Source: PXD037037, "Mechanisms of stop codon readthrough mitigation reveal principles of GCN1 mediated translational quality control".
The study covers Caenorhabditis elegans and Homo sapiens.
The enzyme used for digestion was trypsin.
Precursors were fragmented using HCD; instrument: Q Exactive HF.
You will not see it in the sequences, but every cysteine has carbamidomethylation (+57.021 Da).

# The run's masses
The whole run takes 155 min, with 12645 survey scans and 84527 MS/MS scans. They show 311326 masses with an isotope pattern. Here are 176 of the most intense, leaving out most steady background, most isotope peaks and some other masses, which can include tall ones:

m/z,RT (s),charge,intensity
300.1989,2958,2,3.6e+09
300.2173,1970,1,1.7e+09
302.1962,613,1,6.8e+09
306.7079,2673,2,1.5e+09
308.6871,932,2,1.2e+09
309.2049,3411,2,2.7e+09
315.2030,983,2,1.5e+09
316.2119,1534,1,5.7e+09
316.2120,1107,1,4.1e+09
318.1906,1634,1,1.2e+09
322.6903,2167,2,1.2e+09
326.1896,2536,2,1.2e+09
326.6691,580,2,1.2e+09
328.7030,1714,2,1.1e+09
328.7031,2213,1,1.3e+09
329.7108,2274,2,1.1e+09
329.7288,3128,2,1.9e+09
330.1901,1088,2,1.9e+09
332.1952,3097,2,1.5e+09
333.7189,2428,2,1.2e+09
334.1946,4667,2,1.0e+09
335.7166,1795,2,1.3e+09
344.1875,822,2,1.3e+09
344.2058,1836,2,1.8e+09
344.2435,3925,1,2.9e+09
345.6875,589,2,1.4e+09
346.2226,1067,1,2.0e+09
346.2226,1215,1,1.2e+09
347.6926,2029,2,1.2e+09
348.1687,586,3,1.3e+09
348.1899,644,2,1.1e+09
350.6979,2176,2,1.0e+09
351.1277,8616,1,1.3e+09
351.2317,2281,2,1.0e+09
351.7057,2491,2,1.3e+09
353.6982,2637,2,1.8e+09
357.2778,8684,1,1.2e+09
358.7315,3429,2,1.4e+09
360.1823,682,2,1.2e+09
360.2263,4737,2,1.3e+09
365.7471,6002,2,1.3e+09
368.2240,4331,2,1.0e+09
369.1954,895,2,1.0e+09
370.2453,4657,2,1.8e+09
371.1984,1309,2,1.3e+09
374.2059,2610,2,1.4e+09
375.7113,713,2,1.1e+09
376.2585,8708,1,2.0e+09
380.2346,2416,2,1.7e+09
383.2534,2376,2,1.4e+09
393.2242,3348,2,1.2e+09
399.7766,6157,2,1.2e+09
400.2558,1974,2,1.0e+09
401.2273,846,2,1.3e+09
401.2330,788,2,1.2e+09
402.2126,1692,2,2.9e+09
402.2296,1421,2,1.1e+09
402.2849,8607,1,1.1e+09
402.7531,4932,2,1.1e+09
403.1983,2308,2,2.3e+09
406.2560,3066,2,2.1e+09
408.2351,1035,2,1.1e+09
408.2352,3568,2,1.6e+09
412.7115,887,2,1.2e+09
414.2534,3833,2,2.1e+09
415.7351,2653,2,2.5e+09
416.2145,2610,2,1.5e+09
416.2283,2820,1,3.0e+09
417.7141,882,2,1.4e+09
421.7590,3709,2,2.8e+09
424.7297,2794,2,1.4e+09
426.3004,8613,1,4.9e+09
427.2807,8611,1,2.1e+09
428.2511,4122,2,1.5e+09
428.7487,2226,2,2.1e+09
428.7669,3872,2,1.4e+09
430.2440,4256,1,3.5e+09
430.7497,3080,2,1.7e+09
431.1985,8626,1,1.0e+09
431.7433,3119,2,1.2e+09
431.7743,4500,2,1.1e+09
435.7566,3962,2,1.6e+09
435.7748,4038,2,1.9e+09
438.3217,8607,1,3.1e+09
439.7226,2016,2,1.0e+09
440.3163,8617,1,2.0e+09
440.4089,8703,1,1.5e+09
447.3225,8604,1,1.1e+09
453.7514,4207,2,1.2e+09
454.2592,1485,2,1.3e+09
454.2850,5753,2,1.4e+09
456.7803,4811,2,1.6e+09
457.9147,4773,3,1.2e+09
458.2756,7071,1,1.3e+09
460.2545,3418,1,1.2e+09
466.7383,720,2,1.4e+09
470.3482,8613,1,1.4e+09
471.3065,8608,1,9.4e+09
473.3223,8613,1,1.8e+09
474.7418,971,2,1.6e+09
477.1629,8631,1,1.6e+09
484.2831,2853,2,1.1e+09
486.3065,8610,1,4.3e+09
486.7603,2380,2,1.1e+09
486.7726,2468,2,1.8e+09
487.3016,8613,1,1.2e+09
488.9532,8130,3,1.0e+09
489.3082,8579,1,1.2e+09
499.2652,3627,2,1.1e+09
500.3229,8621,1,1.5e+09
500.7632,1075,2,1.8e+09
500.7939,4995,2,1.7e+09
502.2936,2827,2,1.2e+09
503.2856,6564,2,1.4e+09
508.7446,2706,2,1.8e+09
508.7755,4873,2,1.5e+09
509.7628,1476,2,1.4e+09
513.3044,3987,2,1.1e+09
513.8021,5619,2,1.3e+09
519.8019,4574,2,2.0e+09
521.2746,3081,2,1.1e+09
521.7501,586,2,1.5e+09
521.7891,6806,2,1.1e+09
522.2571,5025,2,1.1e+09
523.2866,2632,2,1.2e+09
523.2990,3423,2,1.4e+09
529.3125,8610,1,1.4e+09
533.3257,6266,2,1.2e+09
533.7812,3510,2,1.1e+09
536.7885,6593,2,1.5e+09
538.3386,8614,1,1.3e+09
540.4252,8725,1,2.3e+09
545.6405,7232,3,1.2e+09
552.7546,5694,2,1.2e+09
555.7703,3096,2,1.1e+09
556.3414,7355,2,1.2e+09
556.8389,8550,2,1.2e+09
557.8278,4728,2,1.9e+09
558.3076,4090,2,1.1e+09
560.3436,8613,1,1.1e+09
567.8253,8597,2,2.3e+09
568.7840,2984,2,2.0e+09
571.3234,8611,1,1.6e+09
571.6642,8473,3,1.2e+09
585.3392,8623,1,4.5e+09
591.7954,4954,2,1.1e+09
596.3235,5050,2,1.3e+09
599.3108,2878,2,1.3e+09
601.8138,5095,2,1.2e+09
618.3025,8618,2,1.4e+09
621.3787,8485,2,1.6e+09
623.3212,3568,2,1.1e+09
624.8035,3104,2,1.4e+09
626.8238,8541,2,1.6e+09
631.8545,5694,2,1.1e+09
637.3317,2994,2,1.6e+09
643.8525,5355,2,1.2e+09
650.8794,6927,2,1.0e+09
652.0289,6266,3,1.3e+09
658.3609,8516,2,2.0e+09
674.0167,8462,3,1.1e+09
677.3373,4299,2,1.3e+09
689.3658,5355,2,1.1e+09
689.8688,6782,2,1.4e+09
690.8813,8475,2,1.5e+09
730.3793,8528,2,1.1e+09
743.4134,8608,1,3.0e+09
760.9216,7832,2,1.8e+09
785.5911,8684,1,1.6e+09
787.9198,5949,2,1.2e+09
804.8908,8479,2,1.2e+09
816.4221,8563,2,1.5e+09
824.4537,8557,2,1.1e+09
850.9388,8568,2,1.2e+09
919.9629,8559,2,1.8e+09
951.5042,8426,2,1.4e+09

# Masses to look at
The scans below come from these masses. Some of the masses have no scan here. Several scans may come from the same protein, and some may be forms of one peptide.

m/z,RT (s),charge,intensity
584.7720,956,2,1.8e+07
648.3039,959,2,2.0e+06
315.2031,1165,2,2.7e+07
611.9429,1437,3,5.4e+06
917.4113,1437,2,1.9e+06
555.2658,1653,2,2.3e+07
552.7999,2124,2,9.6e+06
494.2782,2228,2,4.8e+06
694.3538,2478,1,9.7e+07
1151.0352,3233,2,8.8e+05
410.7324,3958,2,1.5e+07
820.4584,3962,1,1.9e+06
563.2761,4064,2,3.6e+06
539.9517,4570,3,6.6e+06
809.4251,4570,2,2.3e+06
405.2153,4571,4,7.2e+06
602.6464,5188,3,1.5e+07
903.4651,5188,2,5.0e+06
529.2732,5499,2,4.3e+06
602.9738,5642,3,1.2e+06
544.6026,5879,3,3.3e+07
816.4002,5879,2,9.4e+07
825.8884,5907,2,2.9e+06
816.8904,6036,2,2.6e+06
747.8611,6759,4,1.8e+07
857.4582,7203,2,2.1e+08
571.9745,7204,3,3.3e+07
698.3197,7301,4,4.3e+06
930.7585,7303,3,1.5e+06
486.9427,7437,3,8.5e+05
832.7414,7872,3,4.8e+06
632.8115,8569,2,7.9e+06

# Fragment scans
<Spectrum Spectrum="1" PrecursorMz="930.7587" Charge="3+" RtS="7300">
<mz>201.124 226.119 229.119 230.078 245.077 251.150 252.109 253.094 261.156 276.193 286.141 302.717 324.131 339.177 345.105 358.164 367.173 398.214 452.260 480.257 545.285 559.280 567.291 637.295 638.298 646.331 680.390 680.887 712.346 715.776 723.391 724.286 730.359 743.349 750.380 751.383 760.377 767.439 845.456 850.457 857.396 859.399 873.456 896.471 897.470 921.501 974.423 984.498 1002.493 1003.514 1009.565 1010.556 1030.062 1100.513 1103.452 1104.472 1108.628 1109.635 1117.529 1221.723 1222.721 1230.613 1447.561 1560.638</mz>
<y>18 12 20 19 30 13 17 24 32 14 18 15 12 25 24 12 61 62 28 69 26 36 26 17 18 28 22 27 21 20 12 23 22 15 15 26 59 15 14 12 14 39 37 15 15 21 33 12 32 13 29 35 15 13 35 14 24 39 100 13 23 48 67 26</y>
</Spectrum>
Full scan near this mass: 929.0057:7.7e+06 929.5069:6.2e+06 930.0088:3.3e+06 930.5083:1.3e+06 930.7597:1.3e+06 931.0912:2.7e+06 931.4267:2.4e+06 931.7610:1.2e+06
Fragment annotation: 261.156: y2 +NK; 398.214: y3 +H; 545.285: y4 +F; 646.331: y5 +T; 760.377: y6 +N; 873.456: y7 +I; 1002.493: y8 +E; 1117.529: y9 +D; 1230.613: y10 +I; 367.173: b4; 480.257: b5 +I; 567.291: b6 +S; 730.359: b7 +Y; 859.399: b8 +E; 974.423: b9 +D; 1447.561: b13; 724.286: b13++; 1560.638: b14 +L; 743.349: y6-NH3; 984.498: y8-H2O; 1100.513: y9-NH3; 712.346: b7-H2O; 715.776: b13-NH3++; 339.177: a4; 452.260: a5; 201.124: IS internal; 229.119: DL internal; 230.078: ND internal; 245.077: ED internal; 251.150: HI internal; 252.109: HN internal; 345.105: NDD internal; 358.164: IDE internal
Candidate: ASAHISYEDENDDLIDEINTFHNK, probability 99%
Protein: Sas10 C-terminal domain-containing protein (CELE_T01B7.5, Q22046)

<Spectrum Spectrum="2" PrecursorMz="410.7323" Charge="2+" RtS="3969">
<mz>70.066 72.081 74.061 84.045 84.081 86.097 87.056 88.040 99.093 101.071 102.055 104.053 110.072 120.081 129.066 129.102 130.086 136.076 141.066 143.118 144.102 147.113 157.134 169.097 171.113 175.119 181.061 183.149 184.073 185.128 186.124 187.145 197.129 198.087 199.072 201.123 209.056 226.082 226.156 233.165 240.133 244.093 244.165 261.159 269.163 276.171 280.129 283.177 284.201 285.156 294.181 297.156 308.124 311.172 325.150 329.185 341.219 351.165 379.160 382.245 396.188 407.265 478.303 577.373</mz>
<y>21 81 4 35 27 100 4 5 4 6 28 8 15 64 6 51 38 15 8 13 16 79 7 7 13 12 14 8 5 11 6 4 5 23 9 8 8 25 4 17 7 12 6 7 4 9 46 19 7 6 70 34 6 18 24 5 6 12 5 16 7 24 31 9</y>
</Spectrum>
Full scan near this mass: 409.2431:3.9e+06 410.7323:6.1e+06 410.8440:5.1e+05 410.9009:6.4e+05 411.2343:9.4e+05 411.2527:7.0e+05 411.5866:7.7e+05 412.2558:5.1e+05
Fragment annotation: 147.113: y1 +K; 294.181: y2 +F; 407.265: y3 +L; 478.303: y4 +A; 577.373: y5 +V; 244.093: b2 +EN; 129.102: y1-H2O; 130.086: y1-NH3; 276.171: y2-H2O; 226.082: b2-H2O; 325.150: b3-H2O; 396.188: b4-H2O; 102.055: a1; 143.118: VA-CO internal; 157.134: AL-CO internal; 171.113: VA internal; 185.128: AL internal; 233.165: LF-CO internal; 261.159: LF internal; 285.156: NVA internal; 72.081: Imm-V; 84.045: Imm-E-H2O; 84.081: Imm-K-NH3; 86.097: Imm-L/I; 87.056: Imm-N; 120.081: Imm-F
Candidate: ENVALFK, probability 98%
Protein: Transmembrane 9 superfamily member (CELE_ZK858.6, B3WFW5)

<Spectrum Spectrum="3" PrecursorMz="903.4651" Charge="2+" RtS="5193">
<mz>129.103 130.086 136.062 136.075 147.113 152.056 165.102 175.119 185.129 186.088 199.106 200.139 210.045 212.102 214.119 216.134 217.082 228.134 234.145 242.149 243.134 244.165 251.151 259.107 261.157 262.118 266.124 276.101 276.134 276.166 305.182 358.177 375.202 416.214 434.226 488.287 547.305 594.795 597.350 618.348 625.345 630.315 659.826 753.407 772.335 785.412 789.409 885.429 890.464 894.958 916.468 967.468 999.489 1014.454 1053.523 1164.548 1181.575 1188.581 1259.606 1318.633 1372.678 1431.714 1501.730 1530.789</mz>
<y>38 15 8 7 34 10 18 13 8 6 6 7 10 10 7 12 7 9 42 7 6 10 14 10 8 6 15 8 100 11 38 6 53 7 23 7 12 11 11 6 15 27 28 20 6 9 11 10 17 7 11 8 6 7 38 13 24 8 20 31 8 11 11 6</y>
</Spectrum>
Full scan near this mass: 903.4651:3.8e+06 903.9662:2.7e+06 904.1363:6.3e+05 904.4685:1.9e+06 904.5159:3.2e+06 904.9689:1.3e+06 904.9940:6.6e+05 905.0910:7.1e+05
Fragment annotation: 147.113: y1 +K; 234.145: y2 +S; 305.182: y3 +A; 434.226: y4 +E; 547.305: y5 +L; 618.348: y6 +A; 789.409: y8 +GN; 890.464: y9 +T; 1053.523: y10 +Y; 1181.575: y11 +Q; 1318.633: y12 +H; 659.826: y12++; 1431.714: y13 +L; 1530.789: y14 +V; 276.134: b2 +FQ; 375.202: b3 +V; 488.287: b4 +L; 625.345: b5 +H; 753.407: b6 +Q; 916.468: b7 +Y; 1188.581: b10 +TGN; 594.795: b10++; 1259.606: b11 +A; 630.315: b11++; 1501.730: b13 +LE; 129.103: y1-H2O; 130.086: y1-NH3; 216.134: y2-H2O; 416.214: y4-H2O; 1164.548: y11-NH3; 259.107: b2-NH3; 358.177: b3-NH3; 999.489: b8-H2O; 597.350: a5; 894.958: parent-NH3++; 185.129: AL internal; 186.088: NA internal; 200.139: QV-CO internal; 228.134: QV internal; 243.134: LE internal; 251.151: LH internal; 266.124: HQ internal; 136.075: Imm-Y
Candidate: FQVLHQYTGNALEASK, probability 99%
Protein: Up-regulated in Daf-2 domain-containing protein (pud-2.1, G5EBF3)

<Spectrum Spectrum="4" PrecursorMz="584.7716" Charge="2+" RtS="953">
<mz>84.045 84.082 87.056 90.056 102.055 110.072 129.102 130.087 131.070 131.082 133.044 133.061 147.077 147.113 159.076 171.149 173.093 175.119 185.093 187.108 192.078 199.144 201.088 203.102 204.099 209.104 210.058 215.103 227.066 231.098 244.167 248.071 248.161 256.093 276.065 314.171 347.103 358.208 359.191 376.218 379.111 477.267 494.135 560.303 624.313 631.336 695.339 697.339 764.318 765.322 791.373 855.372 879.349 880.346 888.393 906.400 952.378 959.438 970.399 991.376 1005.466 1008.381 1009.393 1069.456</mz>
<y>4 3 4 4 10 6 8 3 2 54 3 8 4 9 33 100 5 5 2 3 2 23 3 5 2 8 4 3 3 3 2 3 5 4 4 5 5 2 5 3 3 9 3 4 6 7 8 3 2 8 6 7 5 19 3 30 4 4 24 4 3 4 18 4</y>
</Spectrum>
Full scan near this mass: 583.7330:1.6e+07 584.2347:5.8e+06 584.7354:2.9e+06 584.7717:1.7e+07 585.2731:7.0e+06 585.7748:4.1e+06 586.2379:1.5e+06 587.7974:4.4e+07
Fragment annotation: 147.113: y1 +K; 248.161: y2 +T; 376.218: y3 +Q; 477.267: y4 +T; 695.339: y6 +AM[+15.9949]; 855.372: y7 +C; 970.399: y8 +D; 1069.456: y9 +V; 199.144: b2 +VV; 314.171: b3 +D; 129.102: y1-H2O; 130.087: y1-NH3; 358.208: y3-H2O; 359.191: y3-NH3; 560.303: y5-CH4SO; 791.373: y7-CH4SO; 906.400: y8-CH4SO; 952.378: y8-H2O; 1005.466: y9-CH4SO; 171.149: a2; 347.103: DCA internal; 379.111: CAM[+15.9949] internal; 494.135: DCAM[+15.9949] internal; 84.045: Imm-Q-NH3; 84.082: Imm-K-NH3; 133.044: Imm-C(cam)
Candidate: VVDCAM[+15.9949]TQTK, probability 99%
Protein: MICOS complex subunit MIC27 (moma-1, Q21154)

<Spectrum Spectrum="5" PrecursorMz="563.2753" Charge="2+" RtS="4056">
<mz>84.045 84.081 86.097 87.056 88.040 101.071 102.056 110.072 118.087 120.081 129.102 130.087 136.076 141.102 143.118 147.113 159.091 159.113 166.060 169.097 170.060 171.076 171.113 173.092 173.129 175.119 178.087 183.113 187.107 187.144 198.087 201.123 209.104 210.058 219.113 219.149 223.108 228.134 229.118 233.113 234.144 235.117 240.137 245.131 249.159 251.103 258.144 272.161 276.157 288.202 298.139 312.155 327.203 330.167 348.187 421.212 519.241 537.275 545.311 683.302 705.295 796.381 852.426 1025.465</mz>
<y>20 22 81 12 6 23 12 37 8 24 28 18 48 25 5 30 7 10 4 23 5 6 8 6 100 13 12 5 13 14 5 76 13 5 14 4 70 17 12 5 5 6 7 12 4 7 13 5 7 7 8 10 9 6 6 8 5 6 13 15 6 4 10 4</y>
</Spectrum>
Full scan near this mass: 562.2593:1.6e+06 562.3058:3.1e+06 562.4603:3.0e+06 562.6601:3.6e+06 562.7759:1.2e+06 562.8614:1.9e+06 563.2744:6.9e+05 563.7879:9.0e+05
Fragment annotation: 147.113: y1 +K; 234.144: y2 +S; 348.187: y3 +N; 683.302: y6 +GYD; 796.381: y7 +I; 229.118: b2 +DL; 330.167: b3 +T; 129.102: y1-H2O; 130.087: y1-NH3; 312.155: b3-H2O; 88.040: a1; 201.123: a2; 272.161: TIG internal; 84.081: Imm-K-NH3; 86.097: Imm-L/I; 87.056: Imm-N; 136.076: Imm-Y
Candidate: DLTIGYDNSK, probability 85%
Protein: Phosphoglucomutase-2 (pgm-2, O45934)

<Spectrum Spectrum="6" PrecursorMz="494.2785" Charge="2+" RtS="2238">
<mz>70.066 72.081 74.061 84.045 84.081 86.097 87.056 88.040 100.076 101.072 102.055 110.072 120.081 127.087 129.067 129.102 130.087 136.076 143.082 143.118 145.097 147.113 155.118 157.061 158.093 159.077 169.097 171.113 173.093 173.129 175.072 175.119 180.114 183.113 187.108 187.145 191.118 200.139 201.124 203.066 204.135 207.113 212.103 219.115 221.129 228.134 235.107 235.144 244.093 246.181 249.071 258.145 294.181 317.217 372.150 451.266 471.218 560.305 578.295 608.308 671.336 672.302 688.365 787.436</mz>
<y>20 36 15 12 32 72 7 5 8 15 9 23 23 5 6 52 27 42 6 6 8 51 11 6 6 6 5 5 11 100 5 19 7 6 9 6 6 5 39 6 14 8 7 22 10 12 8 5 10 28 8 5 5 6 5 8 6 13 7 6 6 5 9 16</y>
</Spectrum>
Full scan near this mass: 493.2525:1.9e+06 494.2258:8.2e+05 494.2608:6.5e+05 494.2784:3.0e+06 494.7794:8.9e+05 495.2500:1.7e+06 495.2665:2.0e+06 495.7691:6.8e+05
Fragment annotation: 147.113: y1 +K; 204.135: y2 +G; 317.217: y3 +I; 560.305: y5 +DQ; 688.365: y6 +Q; 787.436: y7 +V; 201.124: b2 +TV; 671.336: b6; 129.102: y1-H2O; 130.087: y1-NH3; 187.108: y2-NH3; 183.113: b2-H2O; 74.061: a1; 173.129: a2; 143.118: IG-CO internal; 171.113: IG internal; 200.139: VQ-CO internal; 228.134: VQ internal; 244.093: QD internal; 372.150: QDQ internal; 471.218: VQDQ internal; 72.081: Imm-V; 84.045: Imm-Q-NH3; 84.081: Imm-K-NH3; 86.097: Imm-L/I; 88.040: Imm-D; 101.072: Imm-Q
Candidate: TVVQDQIGK, probability 99%
Protein: Microsomal triglyceride transfer protein homolog (dsc-4, G5ECG7)

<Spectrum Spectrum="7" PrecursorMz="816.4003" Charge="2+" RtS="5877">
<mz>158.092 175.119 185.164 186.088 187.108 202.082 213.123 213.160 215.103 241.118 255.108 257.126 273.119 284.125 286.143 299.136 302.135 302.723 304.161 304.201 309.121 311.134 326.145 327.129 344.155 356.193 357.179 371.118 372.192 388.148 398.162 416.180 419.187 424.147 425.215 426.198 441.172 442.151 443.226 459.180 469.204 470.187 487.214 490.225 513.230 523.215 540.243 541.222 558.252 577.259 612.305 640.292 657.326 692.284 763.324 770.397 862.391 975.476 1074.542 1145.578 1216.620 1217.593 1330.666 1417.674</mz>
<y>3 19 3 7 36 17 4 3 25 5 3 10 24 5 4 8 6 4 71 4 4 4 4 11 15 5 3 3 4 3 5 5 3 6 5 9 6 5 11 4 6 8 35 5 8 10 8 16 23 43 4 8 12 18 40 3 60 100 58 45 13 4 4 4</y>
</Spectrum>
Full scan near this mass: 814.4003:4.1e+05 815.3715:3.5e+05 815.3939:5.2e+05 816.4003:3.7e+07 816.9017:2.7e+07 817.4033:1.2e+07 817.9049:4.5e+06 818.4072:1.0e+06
Fragment annotation: 175.119: y1 +R; 304.161: y2 +E; 419.187: y3 +D; 490.225: y4 +A; 577.259: y5 +S; 692.284: y6 +D; 763.324: y7 +A; 862.391: y8 +V; 975.476: y9 +I; 1074.542: y10 +V; 1145.578: y11 +A; 1216.620: y12 +A; 1330.666: y13 +N; 215.103: b2 +DV; 302.135: b3 +S; 416.180: b4 +N; 487.214: b5 +A; 558.252: b6 +A; 657.326: b7 +V; 770.397: b8 +I; 158.092: y1-NH3; 284.125: b3-H2O; 398.162: b4-H2O; 469.204: b5-H2O; 470.187: b5-NH3; 540.243: b6-H2O; 541.222: b6-NH3; 640.292: b7-NH3; 187.108: a2; 185.164: VI-CO internal; 186.088: NA internal; 202.082: SN internal; 213.160: VI internal; 255.108: SNA-H2O internal; 257.126: NAA internal; 273.119: SNA internal; 344.155: SNAA internal; 356.193: NAAV internal
Candidate: DVSNAAVIVADSADER, probability 99%
Protein: Lipid droplet localized protein (ldp-1, Q9GZE9)

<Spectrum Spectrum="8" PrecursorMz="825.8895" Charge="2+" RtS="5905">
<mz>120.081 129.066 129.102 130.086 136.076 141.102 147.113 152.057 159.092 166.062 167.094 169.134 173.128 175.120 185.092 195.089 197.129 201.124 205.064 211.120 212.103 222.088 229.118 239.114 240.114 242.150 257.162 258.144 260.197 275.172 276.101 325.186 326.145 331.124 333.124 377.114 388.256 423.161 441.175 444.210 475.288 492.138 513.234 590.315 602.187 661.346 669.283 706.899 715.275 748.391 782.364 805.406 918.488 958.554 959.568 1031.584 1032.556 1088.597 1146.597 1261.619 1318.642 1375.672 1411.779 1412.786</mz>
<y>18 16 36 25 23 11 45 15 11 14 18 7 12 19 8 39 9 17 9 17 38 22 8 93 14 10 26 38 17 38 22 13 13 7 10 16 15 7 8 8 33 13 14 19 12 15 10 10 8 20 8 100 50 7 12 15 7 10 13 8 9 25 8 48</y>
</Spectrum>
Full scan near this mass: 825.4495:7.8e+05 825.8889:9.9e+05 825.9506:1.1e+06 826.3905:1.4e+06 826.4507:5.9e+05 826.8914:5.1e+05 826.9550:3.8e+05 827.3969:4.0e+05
Fragment annotation: 147.113: y1 +K; 275.172: y2 +Q; 388.256: y3 +I; 475.288: y4 +S; 590.315: y5 +D; 661.346: y6 +A; 748.391: y7 +S; 805.406: y8 +G; 918.488: y9 +L; 1031.584: y10 +L; 1146.597: y11 +D; 1261.619: y12 +D; 1318.642: y13 +G; 1375.672: y14 +G; 129.066: b2 +GA; 276.101: b3 +M[+15.9949]; 333.124: b4 +G; 129.102: y1-H2O; 130.086: y1-NH3; 257.162: y2-H2O; 258.144: y2-NH3; 212.103: b3-CH4SO; 326.145: b5-CH4SO; 441.175: b6-CH4SO; 602.187: b7-H2O; 669.283: b8-CH4SO; 715.275: b8-H2O; 782.364: b9-CH4SO; 173.128: SI-CO internal; 201.124: SI internal; 205.064: M[+15.9949]G internal; 229.118: DL internal; 242.150: IQ internal; 331.124: GSAD internal; 377.114: M[+15.9949]GGD internal; 444.210: DSIQ internal
Candidate: GAM[+15.9949]GGDDLLGSADSIQK, probability 99%
Protein: Ground-like domain-containing protein (grd-5, O16462)

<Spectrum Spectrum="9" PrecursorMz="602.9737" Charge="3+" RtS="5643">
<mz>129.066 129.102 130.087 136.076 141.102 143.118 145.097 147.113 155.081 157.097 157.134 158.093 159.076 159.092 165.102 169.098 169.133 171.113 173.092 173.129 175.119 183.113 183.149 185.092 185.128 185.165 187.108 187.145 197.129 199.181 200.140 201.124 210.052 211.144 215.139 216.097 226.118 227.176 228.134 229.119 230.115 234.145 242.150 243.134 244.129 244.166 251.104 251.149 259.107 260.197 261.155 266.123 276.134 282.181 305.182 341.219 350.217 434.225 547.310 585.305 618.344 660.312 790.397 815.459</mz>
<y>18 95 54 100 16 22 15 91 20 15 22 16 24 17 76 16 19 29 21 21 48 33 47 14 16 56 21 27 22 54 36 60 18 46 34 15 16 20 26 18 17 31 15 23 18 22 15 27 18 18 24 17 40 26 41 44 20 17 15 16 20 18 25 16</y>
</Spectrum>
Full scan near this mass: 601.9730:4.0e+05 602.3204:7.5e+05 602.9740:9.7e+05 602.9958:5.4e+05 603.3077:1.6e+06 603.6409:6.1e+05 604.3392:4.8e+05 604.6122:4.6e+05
Relative to scan 3, the neutral mass is about 0.98 Da heavier. Shared peaks include that scan's b2, y1, y2, y3, y4, y5 and y6. Shifted by that mass, divided by the ion's charge: scan 3's y8 to 790.397, y12++ to 660.312.
Fragment annotation: 147.113: y1 +K; 234.145: y2 +S; 305.182: y3 +A; 434.225: y4 +E; 547.310: y5 +L; 618.344: y6 +A; 790.397: y8 +GN[+0.9840]; 660.312: y12++; 276.134: b2 +FQ; 129.102: y1-H2O; 130.087: y1-NH3; 259.107: b2-NH3; 341.219: QVL internal; 350.217: VLH internal; 136.076: Imm-Y
Candidate: FQVLHQYTGN[+0.9840]ALEASK, probability 95%
Protein: Up-regulated in Daf-2 domain-containing protein (pud-2.1, G5EBF3)

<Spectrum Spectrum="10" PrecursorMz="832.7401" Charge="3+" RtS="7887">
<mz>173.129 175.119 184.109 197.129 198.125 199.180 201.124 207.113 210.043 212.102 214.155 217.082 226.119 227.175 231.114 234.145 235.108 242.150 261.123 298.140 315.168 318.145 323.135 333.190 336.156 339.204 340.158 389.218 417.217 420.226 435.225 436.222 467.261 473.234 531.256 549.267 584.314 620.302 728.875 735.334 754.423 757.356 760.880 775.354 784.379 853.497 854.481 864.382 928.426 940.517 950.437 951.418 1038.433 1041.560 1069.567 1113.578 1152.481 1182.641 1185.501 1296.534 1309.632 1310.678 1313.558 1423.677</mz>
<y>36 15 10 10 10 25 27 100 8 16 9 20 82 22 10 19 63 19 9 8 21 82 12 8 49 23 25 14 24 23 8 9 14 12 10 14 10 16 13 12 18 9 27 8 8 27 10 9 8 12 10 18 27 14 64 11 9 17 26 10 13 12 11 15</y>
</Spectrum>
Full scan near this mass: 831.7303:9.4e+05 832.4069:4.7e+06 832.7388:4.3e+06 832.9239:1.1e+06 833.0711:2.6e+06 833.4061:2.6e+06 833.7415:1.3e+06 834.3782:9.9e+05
Fragment annotation: 234.145: y2 +SK; 420.226: y3 +W; 549.267: y4 +E; 620.302: y5 +A; 735.334: y6 +D; 864.382: y7 +E; 951.418: y8 +S; 1038.433: y9 +S; 1185.501: y10 +F; 1313.558: y11 +Q; 584.314: b5; 754.423: b7 +GL; 853.497: b8 +V; 940.517: b9 +S; 1069.567: b10 +E; 1182.641: b11 +I; 531.256: y4-H2O; 1296.534: y11-NH3; 389.218: IQF internal
Candidate: AQIRN[+0.9840]GLVSEIQFSSEDAEWSK via the M+1 peak, probability 85%; AQ[+0.9840]IRNGLVSEIQFSSEDAEWSK via the M+1 peak, probability 5%
Protein: Vitellogenin-4 (vit-4, P18947) (or a close relative)

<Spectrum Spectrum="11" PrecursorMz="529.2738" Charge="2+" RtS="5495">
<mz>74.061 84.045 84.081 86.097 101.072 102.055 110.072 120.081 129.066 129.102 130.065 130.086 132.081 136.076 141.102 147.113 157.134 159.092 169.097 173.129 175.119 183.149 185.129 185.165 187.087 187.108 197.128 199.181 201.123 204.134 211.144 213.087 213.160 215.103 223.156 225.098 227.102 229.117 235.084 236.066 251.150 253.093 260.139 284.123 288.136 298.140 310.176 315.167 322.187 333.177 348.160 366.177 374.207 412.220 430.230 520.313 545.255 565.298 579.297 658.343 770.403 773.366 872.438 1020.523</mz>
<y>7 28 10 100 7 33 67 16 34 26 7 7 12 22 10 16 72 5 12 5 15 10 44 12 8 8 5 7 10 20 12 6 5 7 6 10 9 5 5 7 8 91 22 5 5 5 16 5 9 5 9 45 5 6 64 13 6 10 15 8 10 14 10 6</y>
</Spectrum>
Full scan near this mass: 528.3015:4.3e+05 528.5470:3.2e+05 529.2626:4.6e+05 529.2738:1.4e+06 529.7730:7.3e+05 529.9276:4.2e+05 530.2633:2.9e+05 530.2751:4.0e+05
Fragment annotation: 147.113: y1 +K; 310.176: y2 +Y; 520.313: y4 +PI; 770.403: y6 +SY; 288.136: b2 +TW; 129.102: y1-H2O; 130.086: y1-NH3; 74.061: a1; 260.139: a2; 374.207: YPI internal; 84.081: Imm-K-NH3; 86.097: Imm-L/I; 136.076: Imm-Y; 159.092: Imm-W
Candidate: TWSYPIYK, probability 95%
Protein: Uncharacterized protein (CELE_ZK1058.9, C9IY21)

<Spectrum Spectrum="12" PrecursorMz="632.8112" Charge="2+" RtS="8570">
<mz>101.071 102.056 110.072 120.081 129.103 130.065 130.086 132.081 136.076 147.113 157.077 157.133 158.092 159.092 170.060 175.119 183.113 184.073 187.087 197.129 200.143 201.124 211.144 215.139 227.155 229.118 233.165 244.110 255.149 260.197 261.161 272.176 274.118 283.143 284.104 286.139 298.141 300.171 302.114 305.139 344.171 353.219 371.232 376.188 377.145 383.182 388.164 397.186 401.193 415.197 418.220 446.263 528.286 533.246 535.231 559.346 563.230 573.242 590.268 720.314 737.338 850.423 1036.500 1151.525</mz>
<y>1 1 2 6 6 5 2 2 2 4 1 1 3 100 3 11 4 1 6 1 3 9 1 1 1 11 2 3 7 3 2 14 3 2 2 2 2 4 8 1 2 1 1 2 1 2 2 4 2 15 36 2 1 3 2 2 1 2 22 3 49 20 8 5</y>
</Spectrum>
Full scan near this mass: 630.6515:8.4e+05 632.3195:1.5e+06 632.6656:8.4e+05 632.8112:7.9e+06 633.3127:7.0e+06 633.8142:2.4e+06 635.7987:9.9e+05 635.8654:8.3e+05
Fragment annotation: 175.119: y1 +R; 418.220: y3 +GW; 533.246: y4 +D; 590.268: y5 +G; 737.338: y6 +F; 850.423: y7 +L; 1036.500: y8 +W; 1151.525: y9 +D; 229.118: b2 +LD; 415.197: b3 +W; 528.286: b4 +L; 158.092: y1-NH3; 344.171: y2-NH3; 401.193: y3-NH3; 573.242: y5-NH3; 720.314: y6-NH3; 397.186: b3-H2O; 201.124: a2; 233.165: LF-CO internal; 244.110: GW internal; 261.161: LF internal; 272.176: WL-CO internal; 274.118: DW-CO internal; 300.171: WL internal; 302.114: DW internal; 377.145: FGDG internal; 120.081: Imm-F; 159.092: Imm-W
Candidate: LDWLFGDGWR, probability 99%
Protein: NADH dehydrogenase [ubiquinone] 1 beta subcomplex subunit 11, mitochondrial (ndub-11, O44509)

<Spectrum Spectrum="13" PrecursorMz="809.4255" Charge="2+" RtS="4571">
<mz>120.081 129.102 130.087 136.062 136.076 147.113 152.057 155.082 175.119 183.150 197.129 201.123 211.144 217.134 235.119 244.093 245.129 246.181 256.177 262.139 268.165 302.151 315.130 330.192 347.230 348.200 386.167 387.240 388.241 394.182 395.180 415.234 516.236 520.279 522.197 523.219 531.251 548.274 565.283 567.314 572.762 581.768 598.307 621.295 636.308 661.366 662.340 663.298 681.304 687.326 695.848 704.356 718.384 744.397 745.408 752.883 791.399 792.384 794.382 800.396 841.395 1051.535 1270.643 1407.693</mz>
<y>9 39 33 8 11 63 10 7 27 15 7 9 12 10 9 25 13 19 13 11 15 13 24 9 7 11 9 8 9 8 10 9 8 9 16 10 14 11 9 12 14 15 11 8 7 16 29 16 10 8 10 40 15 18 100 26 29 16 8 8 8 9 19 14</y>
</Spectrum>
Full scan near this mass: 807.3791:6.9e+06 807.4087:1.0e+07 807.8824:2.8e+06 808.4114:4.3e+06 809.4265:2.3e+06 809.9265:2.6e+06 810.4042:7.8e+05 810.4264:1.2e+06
Fragment annotation: 147.113: y1 +K; 246.181: y2 +V; 347.230: y3 +T; 567.314: y5 +GY; 1270.643: y11; 1407.693: y12 +H; 704.356: y12++; 752.883: y13++ +P; 211.144: b2 +LP; 348.200: b3 +H; 1051.535: b9; 636.308: b11++ +GY; 129.102: y1-H2O; 130.087: y1-NH3; 598.307: y10-H2O++; 695.848: y12-NH3++; 330.192: b3-H2O; 183.150: a2; 120.081: Imm-F; 136.076: Imm-Y
Candidate: LPHGEVRFDGYTVK, probability 99%
Protein: Vitellogenin-4 (vit-4, P18947) (or a close relative)

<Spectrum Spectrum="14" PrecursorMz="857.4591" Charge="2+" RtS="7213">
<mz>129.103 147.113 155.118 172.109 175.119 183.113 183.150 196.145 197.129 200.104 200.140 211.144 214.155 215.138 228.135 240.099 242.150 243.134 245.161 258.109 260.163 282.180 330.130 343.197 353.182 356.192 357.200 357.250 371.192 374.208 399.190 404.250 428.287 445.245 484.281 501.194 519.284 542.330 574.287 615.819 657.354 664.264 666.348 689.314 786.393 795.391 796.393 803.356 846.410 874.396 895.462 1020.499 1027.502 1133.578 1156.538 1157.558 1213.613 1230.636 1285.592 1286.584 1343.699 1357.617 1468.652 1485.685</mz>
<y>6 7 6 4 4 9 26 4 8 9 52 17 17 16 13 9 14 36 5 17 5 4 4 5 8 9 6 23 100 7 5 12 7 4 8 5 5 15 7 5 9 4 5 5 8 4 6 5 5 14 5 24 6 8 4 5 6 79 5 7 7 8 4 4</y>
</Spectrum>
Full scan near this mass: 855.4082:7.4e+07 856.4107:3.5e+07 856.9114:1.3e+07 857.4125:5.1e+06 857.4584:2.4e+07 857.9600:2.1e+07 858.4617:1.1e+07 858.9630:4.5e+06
Fragment annotation: 147.113: y1 +K; 357.250: y3 +PL; 428.287: y4 +A; 542.330: y5 +N; 657.354: y6 +D; 786.393: y7 +E; 1020.499: y9 +YA; 1133.578: y10 +I; 1230.636: y11 +P; 615.819: y11++; 243.134: b2 +IE; 371.192: b3 +Q; 484.281: b4 +L; 129.103: y1-H2O; 1213.613: y11-NH3; 353.182: b3-H2O; 215.138: a2; 343.197: a3; 183.150: LP-CO internal; 211.144: LP internal; 214.155: QL-CO internal; 240.099: EQ-H2O internal; 242.150: QL internal; 258.109: EQ internal; 282.180: APL internal; 374.208: PIY internal; 445.245: PIYA internal; 574.287: PIYAE internal; 689.314: PIYAED internal
Candidate: IEQLPIYAEDNAPLK, probability 99%
Protein: MICOS complex subunit MIC27 (moma-1, Q21154)

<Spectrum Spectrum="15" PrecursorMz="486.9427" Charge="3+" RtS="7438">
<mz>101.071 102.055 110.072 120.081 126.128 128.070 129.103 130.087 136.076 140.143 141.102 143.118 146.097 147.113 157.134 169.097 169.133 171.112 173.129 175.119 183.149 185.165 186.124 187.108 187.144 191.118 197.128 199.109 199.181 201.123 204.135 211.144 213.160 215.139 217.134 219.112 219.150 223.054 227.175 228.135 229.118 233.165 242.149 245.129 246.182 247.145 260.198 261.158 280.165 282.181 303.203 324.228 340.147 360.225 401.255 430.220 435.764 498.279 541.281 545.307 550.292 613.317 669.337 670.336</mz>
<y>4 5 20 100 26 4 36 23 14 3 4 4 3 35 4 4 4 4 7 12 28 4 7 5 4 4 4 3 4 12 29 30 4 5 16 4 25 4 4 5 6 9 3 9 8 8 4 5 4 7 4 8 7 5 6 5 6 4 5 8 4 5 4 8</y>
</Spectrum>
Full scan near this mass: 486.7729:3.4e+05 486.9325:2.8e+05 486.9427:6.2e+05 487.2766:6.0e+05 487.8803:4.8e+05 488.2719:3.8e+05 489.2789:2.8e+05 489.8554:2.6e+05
Fragment annotation: 147.113: y1 +K; 246.182: y2 +V; 173.129: y3++ +V; 435.764: y7++; 247.145: b2 +VF; 360.225: b3 +L; 129.103: y1-H2O; 130.087: y1-NH3; 219.150: a2; 101.071: Imm-Q; 110.072: Imm-H; 120.081: Imm-F
Candidate: VFLNN[+0.9840]HLQFVVK, probability 55%; VFLN[+0.9840]NHLQFVVK, probability 40%
The site of the modification is ambiguous.
Protein: Transmembrane 9 superfamily member (CELE_ZK858.6, B3WFW5)

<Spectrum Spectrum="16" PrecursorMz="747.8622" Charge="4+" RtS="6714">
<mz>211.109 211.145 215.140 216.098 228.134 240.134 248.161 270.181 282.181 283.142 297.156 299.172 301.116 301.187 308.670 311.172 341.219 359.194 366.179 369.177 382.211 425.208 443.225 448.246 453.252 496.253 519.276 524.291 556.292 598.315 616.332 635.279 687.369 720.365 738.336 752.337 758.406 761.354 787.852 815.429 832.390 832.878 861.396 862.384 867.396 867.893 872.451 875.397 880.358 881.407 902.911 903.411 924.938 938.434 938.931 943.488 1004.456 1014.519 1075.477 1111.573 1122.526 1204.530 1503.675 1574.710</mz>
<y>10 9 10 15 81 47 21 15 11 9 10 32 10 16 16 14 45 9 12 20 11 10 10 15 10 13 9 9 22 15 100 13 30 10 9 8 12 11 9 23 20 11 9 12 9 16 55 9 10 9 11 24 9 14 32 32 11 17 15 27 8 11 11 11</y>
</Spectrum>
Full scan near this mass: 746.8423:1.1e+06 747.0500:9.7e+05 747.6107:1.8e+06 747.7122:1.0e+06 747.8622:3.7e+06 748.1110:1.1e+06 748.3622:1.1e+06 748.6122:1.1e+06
Fragment annotation: no assignments
Candidate: no confident match

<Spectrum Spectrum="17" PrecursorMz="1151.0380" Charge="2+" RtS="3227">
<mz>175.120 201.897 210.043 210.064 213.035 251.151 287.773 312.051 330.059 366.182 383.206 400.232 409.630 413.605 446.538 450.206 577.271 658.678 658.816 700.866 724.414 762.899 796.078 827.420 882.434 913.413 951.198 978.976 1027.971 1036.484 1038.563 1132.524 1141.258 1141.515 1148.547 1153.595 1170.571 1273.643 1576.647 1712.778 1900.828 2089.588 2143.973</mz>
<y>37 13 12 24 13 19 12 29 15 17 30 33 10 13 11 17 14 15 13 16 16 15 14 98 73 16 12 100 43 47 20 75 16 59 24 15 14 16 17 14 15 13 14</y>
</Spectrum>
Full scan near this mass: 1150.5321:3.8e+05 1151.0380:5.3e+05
Fragment annotation: 175.120: y1 +R; 400.232: y3 +PQ; 724.414: y6 +PVQ; 1038.563: y9 +TVN; 1153.595: y10 +D; 762.899: y13++ +QSR; 827.420: y14++ +E; 978.976: y17++ +STD; 1036.484: y18++ +D; 1576.647: b14; 1900.828: b17 +PVQ; 383.206: y3-NH3; 1027.971: y18-NH3++; 1141.515: parent-H2O++
Candidate: MPDSTDEQSRDTVNPVQPQR via the M+1 peak, probability 90%
Protein: Ras-related protein Rab-10 (rab-10, Q94148)

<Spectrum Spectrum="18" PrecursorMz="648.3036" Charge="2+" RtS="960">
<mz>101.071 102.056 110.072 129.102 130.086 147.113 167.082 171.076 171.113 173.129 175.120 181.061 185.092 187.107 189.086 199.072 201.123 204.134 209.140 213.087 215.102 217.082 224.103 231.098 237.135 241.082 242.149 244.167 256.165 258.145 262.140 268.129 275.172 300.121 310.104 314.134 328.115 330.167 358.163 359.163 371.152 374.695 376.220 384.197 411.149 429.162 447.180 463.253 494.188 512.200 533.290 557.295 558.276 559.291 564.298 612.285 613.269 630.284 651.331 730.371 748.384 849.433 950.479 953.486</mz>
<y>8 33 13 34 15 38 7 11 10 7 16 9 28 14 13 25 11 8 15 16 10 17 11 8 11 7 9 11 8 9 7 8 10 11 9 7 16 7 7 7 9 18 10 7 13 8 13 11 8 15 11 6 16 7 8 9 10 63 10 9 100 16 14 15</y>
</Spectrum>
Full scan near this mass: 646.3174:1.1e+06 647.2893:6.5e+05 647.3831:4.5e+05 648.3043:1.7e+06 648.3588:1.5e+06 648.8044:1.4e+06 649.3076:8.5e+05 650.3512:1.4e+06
Fragment annotation: 147.113: y1 +K; 275.172: y3 +GA; 376.220: y4 +T; 463.253: y5 +S; 564.298: y6 +T; 651.331: y7 +S; 748.384: y8 +P; 374.695: y8++; 849.433: y9 +T; 950.479: y10 +T; 217.082: b2 +ES; 129.102: y1-H2O; 130.086: y1-NH3; 201.123: y2-NH3; 258.145: y3-NH3; 730.371: y8-H2O; 199.072: b2-H2O; 328.115: b3-H2O; 429.162: b4-H2O; 102.056: a1; 189.086: a2; 167.082: PS-H2O internal; 185.092: PS internal; 213.087: ET-H2O internal; 231.098: ET internal
Candidate: ESETTPSTSTGAK, probability 99%
Protein: Sulfhydryl oxidase (CELE_F56C11.3, O44975)

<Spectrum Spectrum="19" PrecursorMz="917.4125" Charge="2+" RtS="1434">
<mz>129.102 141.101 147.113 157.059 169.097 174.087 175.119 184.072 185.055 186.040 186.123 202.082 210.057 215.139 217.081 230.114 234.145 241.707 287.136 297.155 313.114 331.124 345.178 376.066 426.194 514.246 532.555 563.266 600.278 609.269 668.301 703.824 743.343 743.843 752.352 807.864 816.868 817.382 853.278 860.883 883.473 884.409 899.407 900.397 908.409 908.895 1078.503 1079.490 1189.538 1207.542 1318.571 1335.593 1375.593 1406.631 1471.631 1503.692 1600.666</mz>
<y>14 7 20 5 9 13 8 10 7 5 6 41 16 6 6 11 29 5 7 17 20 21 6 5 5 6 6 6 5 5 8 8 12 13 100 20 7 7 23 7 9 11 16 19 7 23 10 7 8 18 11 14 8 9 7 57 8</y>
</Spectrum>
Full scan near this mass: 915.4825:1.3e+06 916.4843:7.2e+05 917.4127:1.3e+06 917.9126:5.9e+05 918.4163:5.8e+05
Fragment annotation: 147.113: y1 +K; 234.145: y2 +S; 563.266: y5 +AEE; 1078.503: y9; 1207.542: y10 +E; 1335.593: y11 +Q; 668.301: y11++; 1406.631: y12 +A; 703.824: y12++; 1503.692: y13 +P; 752.352: y13++; 816.868: y14++ +E; 202.082: b2 +NS; 331.124: b3 +E; 1471.631: b13; 1600.666: b14 +E; 129.102: y1-H2O; 345.178: y3-H2O; 1189.538: y10-H2O; 1318.571: y11-NH3; 743.343: y13-H2O++; 743.843: y13-NH3++; 807.864: y14-H2O++; 184.072: b2-H2O; 185.055: b2-NH3; 313.114: b3-H2O; 609.269: b6-H2O; 174.087: a2; 908.409: parent-H2O++; 908.895: parent-NH3++; 141.101: PA-CO internal; 169.097: PA internal; 217.081: SE internal; 297.155: PAQ internal
Candidate: NSEPAQEEETRAEESK, probability 99%
Protein: HABP4_PAI-RBP1 domain-containing protein (C10G8.8, H2KYP5)

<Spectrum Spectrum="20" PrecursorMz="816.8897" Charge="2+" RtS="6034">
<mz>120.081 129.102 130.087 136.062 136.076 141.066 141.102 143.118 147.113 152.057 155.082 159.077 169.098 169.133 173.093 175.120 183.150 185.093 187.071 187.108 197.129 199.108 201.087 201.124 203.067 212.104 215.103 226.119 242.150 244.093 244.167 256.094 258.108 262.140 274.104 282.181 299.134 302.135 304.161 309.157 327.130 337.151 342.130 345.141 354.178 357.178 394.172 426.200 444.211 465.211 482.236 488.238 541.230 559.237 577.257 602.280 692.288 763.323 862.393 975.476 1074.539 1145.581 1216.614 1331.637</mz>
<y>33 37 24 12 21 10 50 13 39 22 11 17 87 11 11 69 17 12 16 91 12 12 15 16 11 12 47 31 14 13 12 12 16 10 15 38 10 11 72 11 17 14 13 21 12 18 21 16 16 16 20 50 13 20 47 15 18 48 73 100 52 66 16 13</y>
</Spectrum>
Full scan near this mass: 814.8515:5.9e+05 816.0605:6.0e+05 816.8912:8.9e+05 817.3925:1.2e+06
Relative to scan 7, this peptide measures about 0.98 Da heavier. Recurring here: scan 7's y5, y6, y7, y8, y9, y10, y11 and y12. Moved by the same mass: that scan's b6 to 559.237, y13 to 1331.637.
Fragment annotation: 175.120: y1 +R; 304.161: y2 +E; 577.257: y5 +SAD; 692.288: y6 +D; 763.323: y7 +A; 862.393: y8 +V; 975.476: y9 +I; 488.238: y9++; 1074.539: y10 +V; 1145.581: y11 +A; 1216.614: y12 +A; 1331.637: y13 +N[+0.9840]; 215.103: b2 +DV; 302.135: b3 +S; 559.237: b6 +N[+0.9840]AA; 541.230: b6-H2O; 187.108: a2; 141.066: SA-H2O internal; 159.077: SA internal; 187.071: N[+0.9840]A internal; 203.067: SN[+0.9840] internal; 242.150: AAV internal; 256.094: SN[+0.9840]A-H2O internal; 258.108: N[+0.9840]AA internal; 274.104: SN[+0.9840]A internal; 345.141: SN[+0.9840]AA internal; 357.178: N[+0.9840]AAV internal
Candidate: DVSN[+0.9840]AAVIVADSADER, probability 99%
Protein: Lipid droplet localized protein (ldp-1, Q9GZE9)

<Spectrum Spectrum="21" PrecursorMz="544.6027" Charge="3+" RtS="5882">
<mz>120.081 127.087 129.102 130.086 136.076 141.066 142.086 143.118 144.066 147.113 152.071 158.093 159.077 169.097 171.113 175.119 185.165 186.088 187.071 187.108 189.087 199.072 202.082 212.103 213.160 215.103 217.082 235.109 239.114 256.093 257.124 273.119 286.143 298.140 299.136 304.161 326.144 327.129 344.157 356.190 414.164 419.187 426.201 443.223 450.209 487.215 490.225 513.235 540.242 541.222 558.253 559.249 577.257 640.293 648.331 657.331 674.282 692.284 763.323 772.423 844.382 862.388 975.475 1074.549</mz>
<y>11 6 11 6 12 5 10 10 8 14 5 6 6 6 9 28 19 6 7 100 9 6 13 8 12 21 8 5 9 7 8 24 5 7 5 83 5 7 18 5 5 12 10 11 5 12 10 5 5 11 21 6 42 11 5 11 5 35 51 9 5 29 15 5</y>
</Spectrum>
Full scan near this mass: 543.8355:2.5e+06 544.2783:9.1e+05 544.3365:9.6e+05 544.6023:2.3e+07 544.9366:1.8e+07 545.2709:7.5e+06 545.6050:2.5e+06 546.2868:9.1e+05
Same neutral mass as scan 7, in a different charge state and at about the same time. Recurring here: scan 7's y3, y4, y5, y6, y7, y8, y9 and y10.
Fragment annotation: 175.119: y1 +R; 304.161: y2 +E; 419.187: y3 +D; 490.225: y4 +A; 577.257: y5 +S; 692.284: y6 +D; 763.323: y7 +A; 862.388: y8 +V; 975.475: y9 +I; 1074.549: y10 +V; 215.103: b2 +DV; 487.215: b5 +SNA; 558.253: b6 +A; 158.093: y1-NH3; 559.249: y5-H2O; 844.382: y8-H2O; 540.242: b6-H2O; 541.222: b6-NH3; 640.293: b7-NH3; 187.108: a2; 141.066: SA-H2O internal; 143.118: AV-CO internal; 159.077: SA internal; 171.113: AV internal; 185.165: VI-CO internal; 186.088: NA internal; 187.071: AD internal; 202.082: SN internal; 213.160: VI internal; 257.124: NAA internal; 273.119: SNA internal; 344.157: SNAA internal; 356.190: NAAV internal
Candidate: DVSNAAVIVADSADER, probability 99%
Protein: Lipid droplet localized protein (ldp-1, Q9GZE9)

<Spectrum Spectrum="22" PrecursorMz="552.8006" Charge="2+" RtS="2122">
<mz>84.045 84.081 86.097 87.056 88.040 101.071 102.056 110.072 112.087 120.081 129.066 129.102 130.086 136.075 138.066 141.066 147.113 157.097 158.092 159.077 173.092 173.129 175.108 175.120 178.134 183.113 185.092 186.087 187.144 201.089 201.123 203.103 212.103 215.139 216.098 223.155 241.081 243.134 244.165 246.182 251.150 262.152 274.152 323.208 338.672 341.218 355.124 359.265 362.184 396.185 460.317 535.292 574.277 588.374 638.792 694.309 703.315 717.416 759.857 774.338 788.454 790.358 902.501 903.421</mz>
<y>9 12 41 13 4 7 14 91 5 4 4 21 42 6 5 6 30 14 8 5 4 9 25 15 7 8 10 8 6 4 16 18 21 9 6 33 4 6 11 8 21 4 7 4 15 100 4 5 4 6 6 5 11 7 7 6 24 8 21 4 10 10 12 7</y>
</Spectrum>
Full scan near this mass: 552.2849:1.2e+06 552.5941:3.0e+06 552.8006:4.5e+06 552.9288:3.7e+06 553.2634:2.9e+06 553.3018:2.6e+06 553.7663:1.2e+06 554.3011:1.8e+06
Fragment annotation: 147.113: y1 +K; 246.182: y2 +V; 359.265: y3 +L; 460.317: y4 +T; 588.374: y5 +Q; 717.416: y6 +E; 788.454: y7 +A; 902.501: y8 +N; 203.103: b2 +TT; 129.102: y1-H2O; 130.086: y1-NH3; 185.092: b2-H2O; 175.108: a2; 84.045: Imm-E-H2O; 84.081: Imm-K-NH3; 86.097: Imm-L/I; 87.056: Imm-N; 101.071: Imm-Q; 102.056: Imm-E
Candidate: TTNAEQTLVK, probability 90%

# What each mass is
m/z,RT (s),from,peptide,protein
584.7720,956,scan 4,VVDCAM[+15.9949]TQTK,moma-1
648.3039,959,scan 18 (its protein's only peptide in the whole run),ESETTPSTSTGAK,Sulfhydryl oxidase (O44975) (rests on one peptide)
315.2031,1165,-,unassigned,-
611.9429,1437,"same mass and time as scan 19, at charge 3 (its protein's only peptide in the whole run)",NSEPAQEEETRAEESK,C10G8.8 (rests on one peptide)
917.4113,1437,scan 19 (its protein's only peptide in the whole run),NSEPAQEEETRAEESK,C10G8.8 (rests on one peptide)
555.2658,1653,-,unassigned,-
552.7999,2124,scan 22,TTNAEQTLVK,-
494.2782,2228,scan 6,TVVQDQIGK,dsc-4
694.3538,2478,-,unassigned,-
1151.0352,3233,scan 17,MPDSTDEQSRDTVNPVQPQR via the M+1 peak,rab-10
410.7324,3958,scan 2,ENVALFK,Transmembrane 9 superfamily member (B3WFW5)
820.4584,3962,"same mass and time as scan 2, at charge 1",ENVALFK,Transmembrane 9 superfamily member (B3WFW5)
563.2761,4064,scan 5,DLTIGYDNSK,pgm-2
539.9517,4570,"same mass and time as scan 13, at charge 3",LPHGEVRFDGYTVK,vit-4 (or a close relative)
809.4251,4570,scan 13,LPHGEVRFDGYTVK,vit-4 (or a close relative)
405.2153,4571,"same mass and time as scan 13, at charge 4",LPHGEVRFDGYTVK,vit-4 (or a close relative)
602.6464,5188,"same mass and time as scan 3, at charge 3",FQVLHQYTGNALEASK,pud-2.1
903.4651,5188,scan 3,FQVLHQYTGNALEASK,pud-2.1
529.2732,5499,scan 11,TWSYPIYK,Uncharacterized protein (C9IY21)
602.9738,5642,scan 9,FQVLHQYTGN[+0.9840]ALEASK,pud-2.1
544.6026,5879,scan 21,DVSNAAVIVADSADER,ldp-1
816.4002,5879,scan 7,DVSNAAVIVADSADER,ldp-1
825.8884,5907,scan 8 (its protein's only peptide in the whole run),GAM[+15.9949]GGDDLLGSADSIQK,grd-5 (rests on one peptide)
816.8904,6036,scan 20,DVSN[+0.9840]AAVIVADSADER,ldp-1
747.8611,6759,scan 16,unassigned,-
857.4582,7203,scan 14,IEQLPIYAEDNAPLK,moma-1
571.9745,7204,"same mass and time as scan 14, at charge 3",IEQLPIYAEDNAPLK,moma-1
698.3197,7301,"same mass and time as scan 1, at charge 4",ASAHISYEDENDDLIDEINTFHNK,Sas10 C-terminal domain-containing protein (Q22046)
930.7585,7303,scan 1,ASAHISYEDENDDLIDEINTFHNK,Sas10 C-terminal domain-containing protein (Q22046)
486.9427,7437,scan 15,VFLNN[+0.9840]HLQFVVK (site uncertain),Transmembrane 9 superfamily member (B3WFW5)
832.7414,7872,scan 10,AQIRN[+0.9840]GLVSEIQFSSEDAEWSK via the M+1 peak,vit-4 (or a close relative)
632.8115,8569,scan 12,LDWLFGDGWR,ndub-11

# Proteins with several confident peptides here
- Scans 2 and 15: 2 peptides of Transmembrane 9 superfamily member (CELE_ZK858.6, B3WFW5). These scans cover residues 148-154 and 201-212 of its 656 residues.
- Scans 4 and 14: 2 peptides of MICOS complex subunit MIC27 (moma-1, Q21154). These scans cover residues 45-59 and 94-103 of its 201 residues.
- Scans 10 and 13: 2 peptides of Vitellogenin-4 (vit-4, P18947). These scans cover residues 113-134 and 1409-1422 of its 1603 residues. Each could also come from a close relative.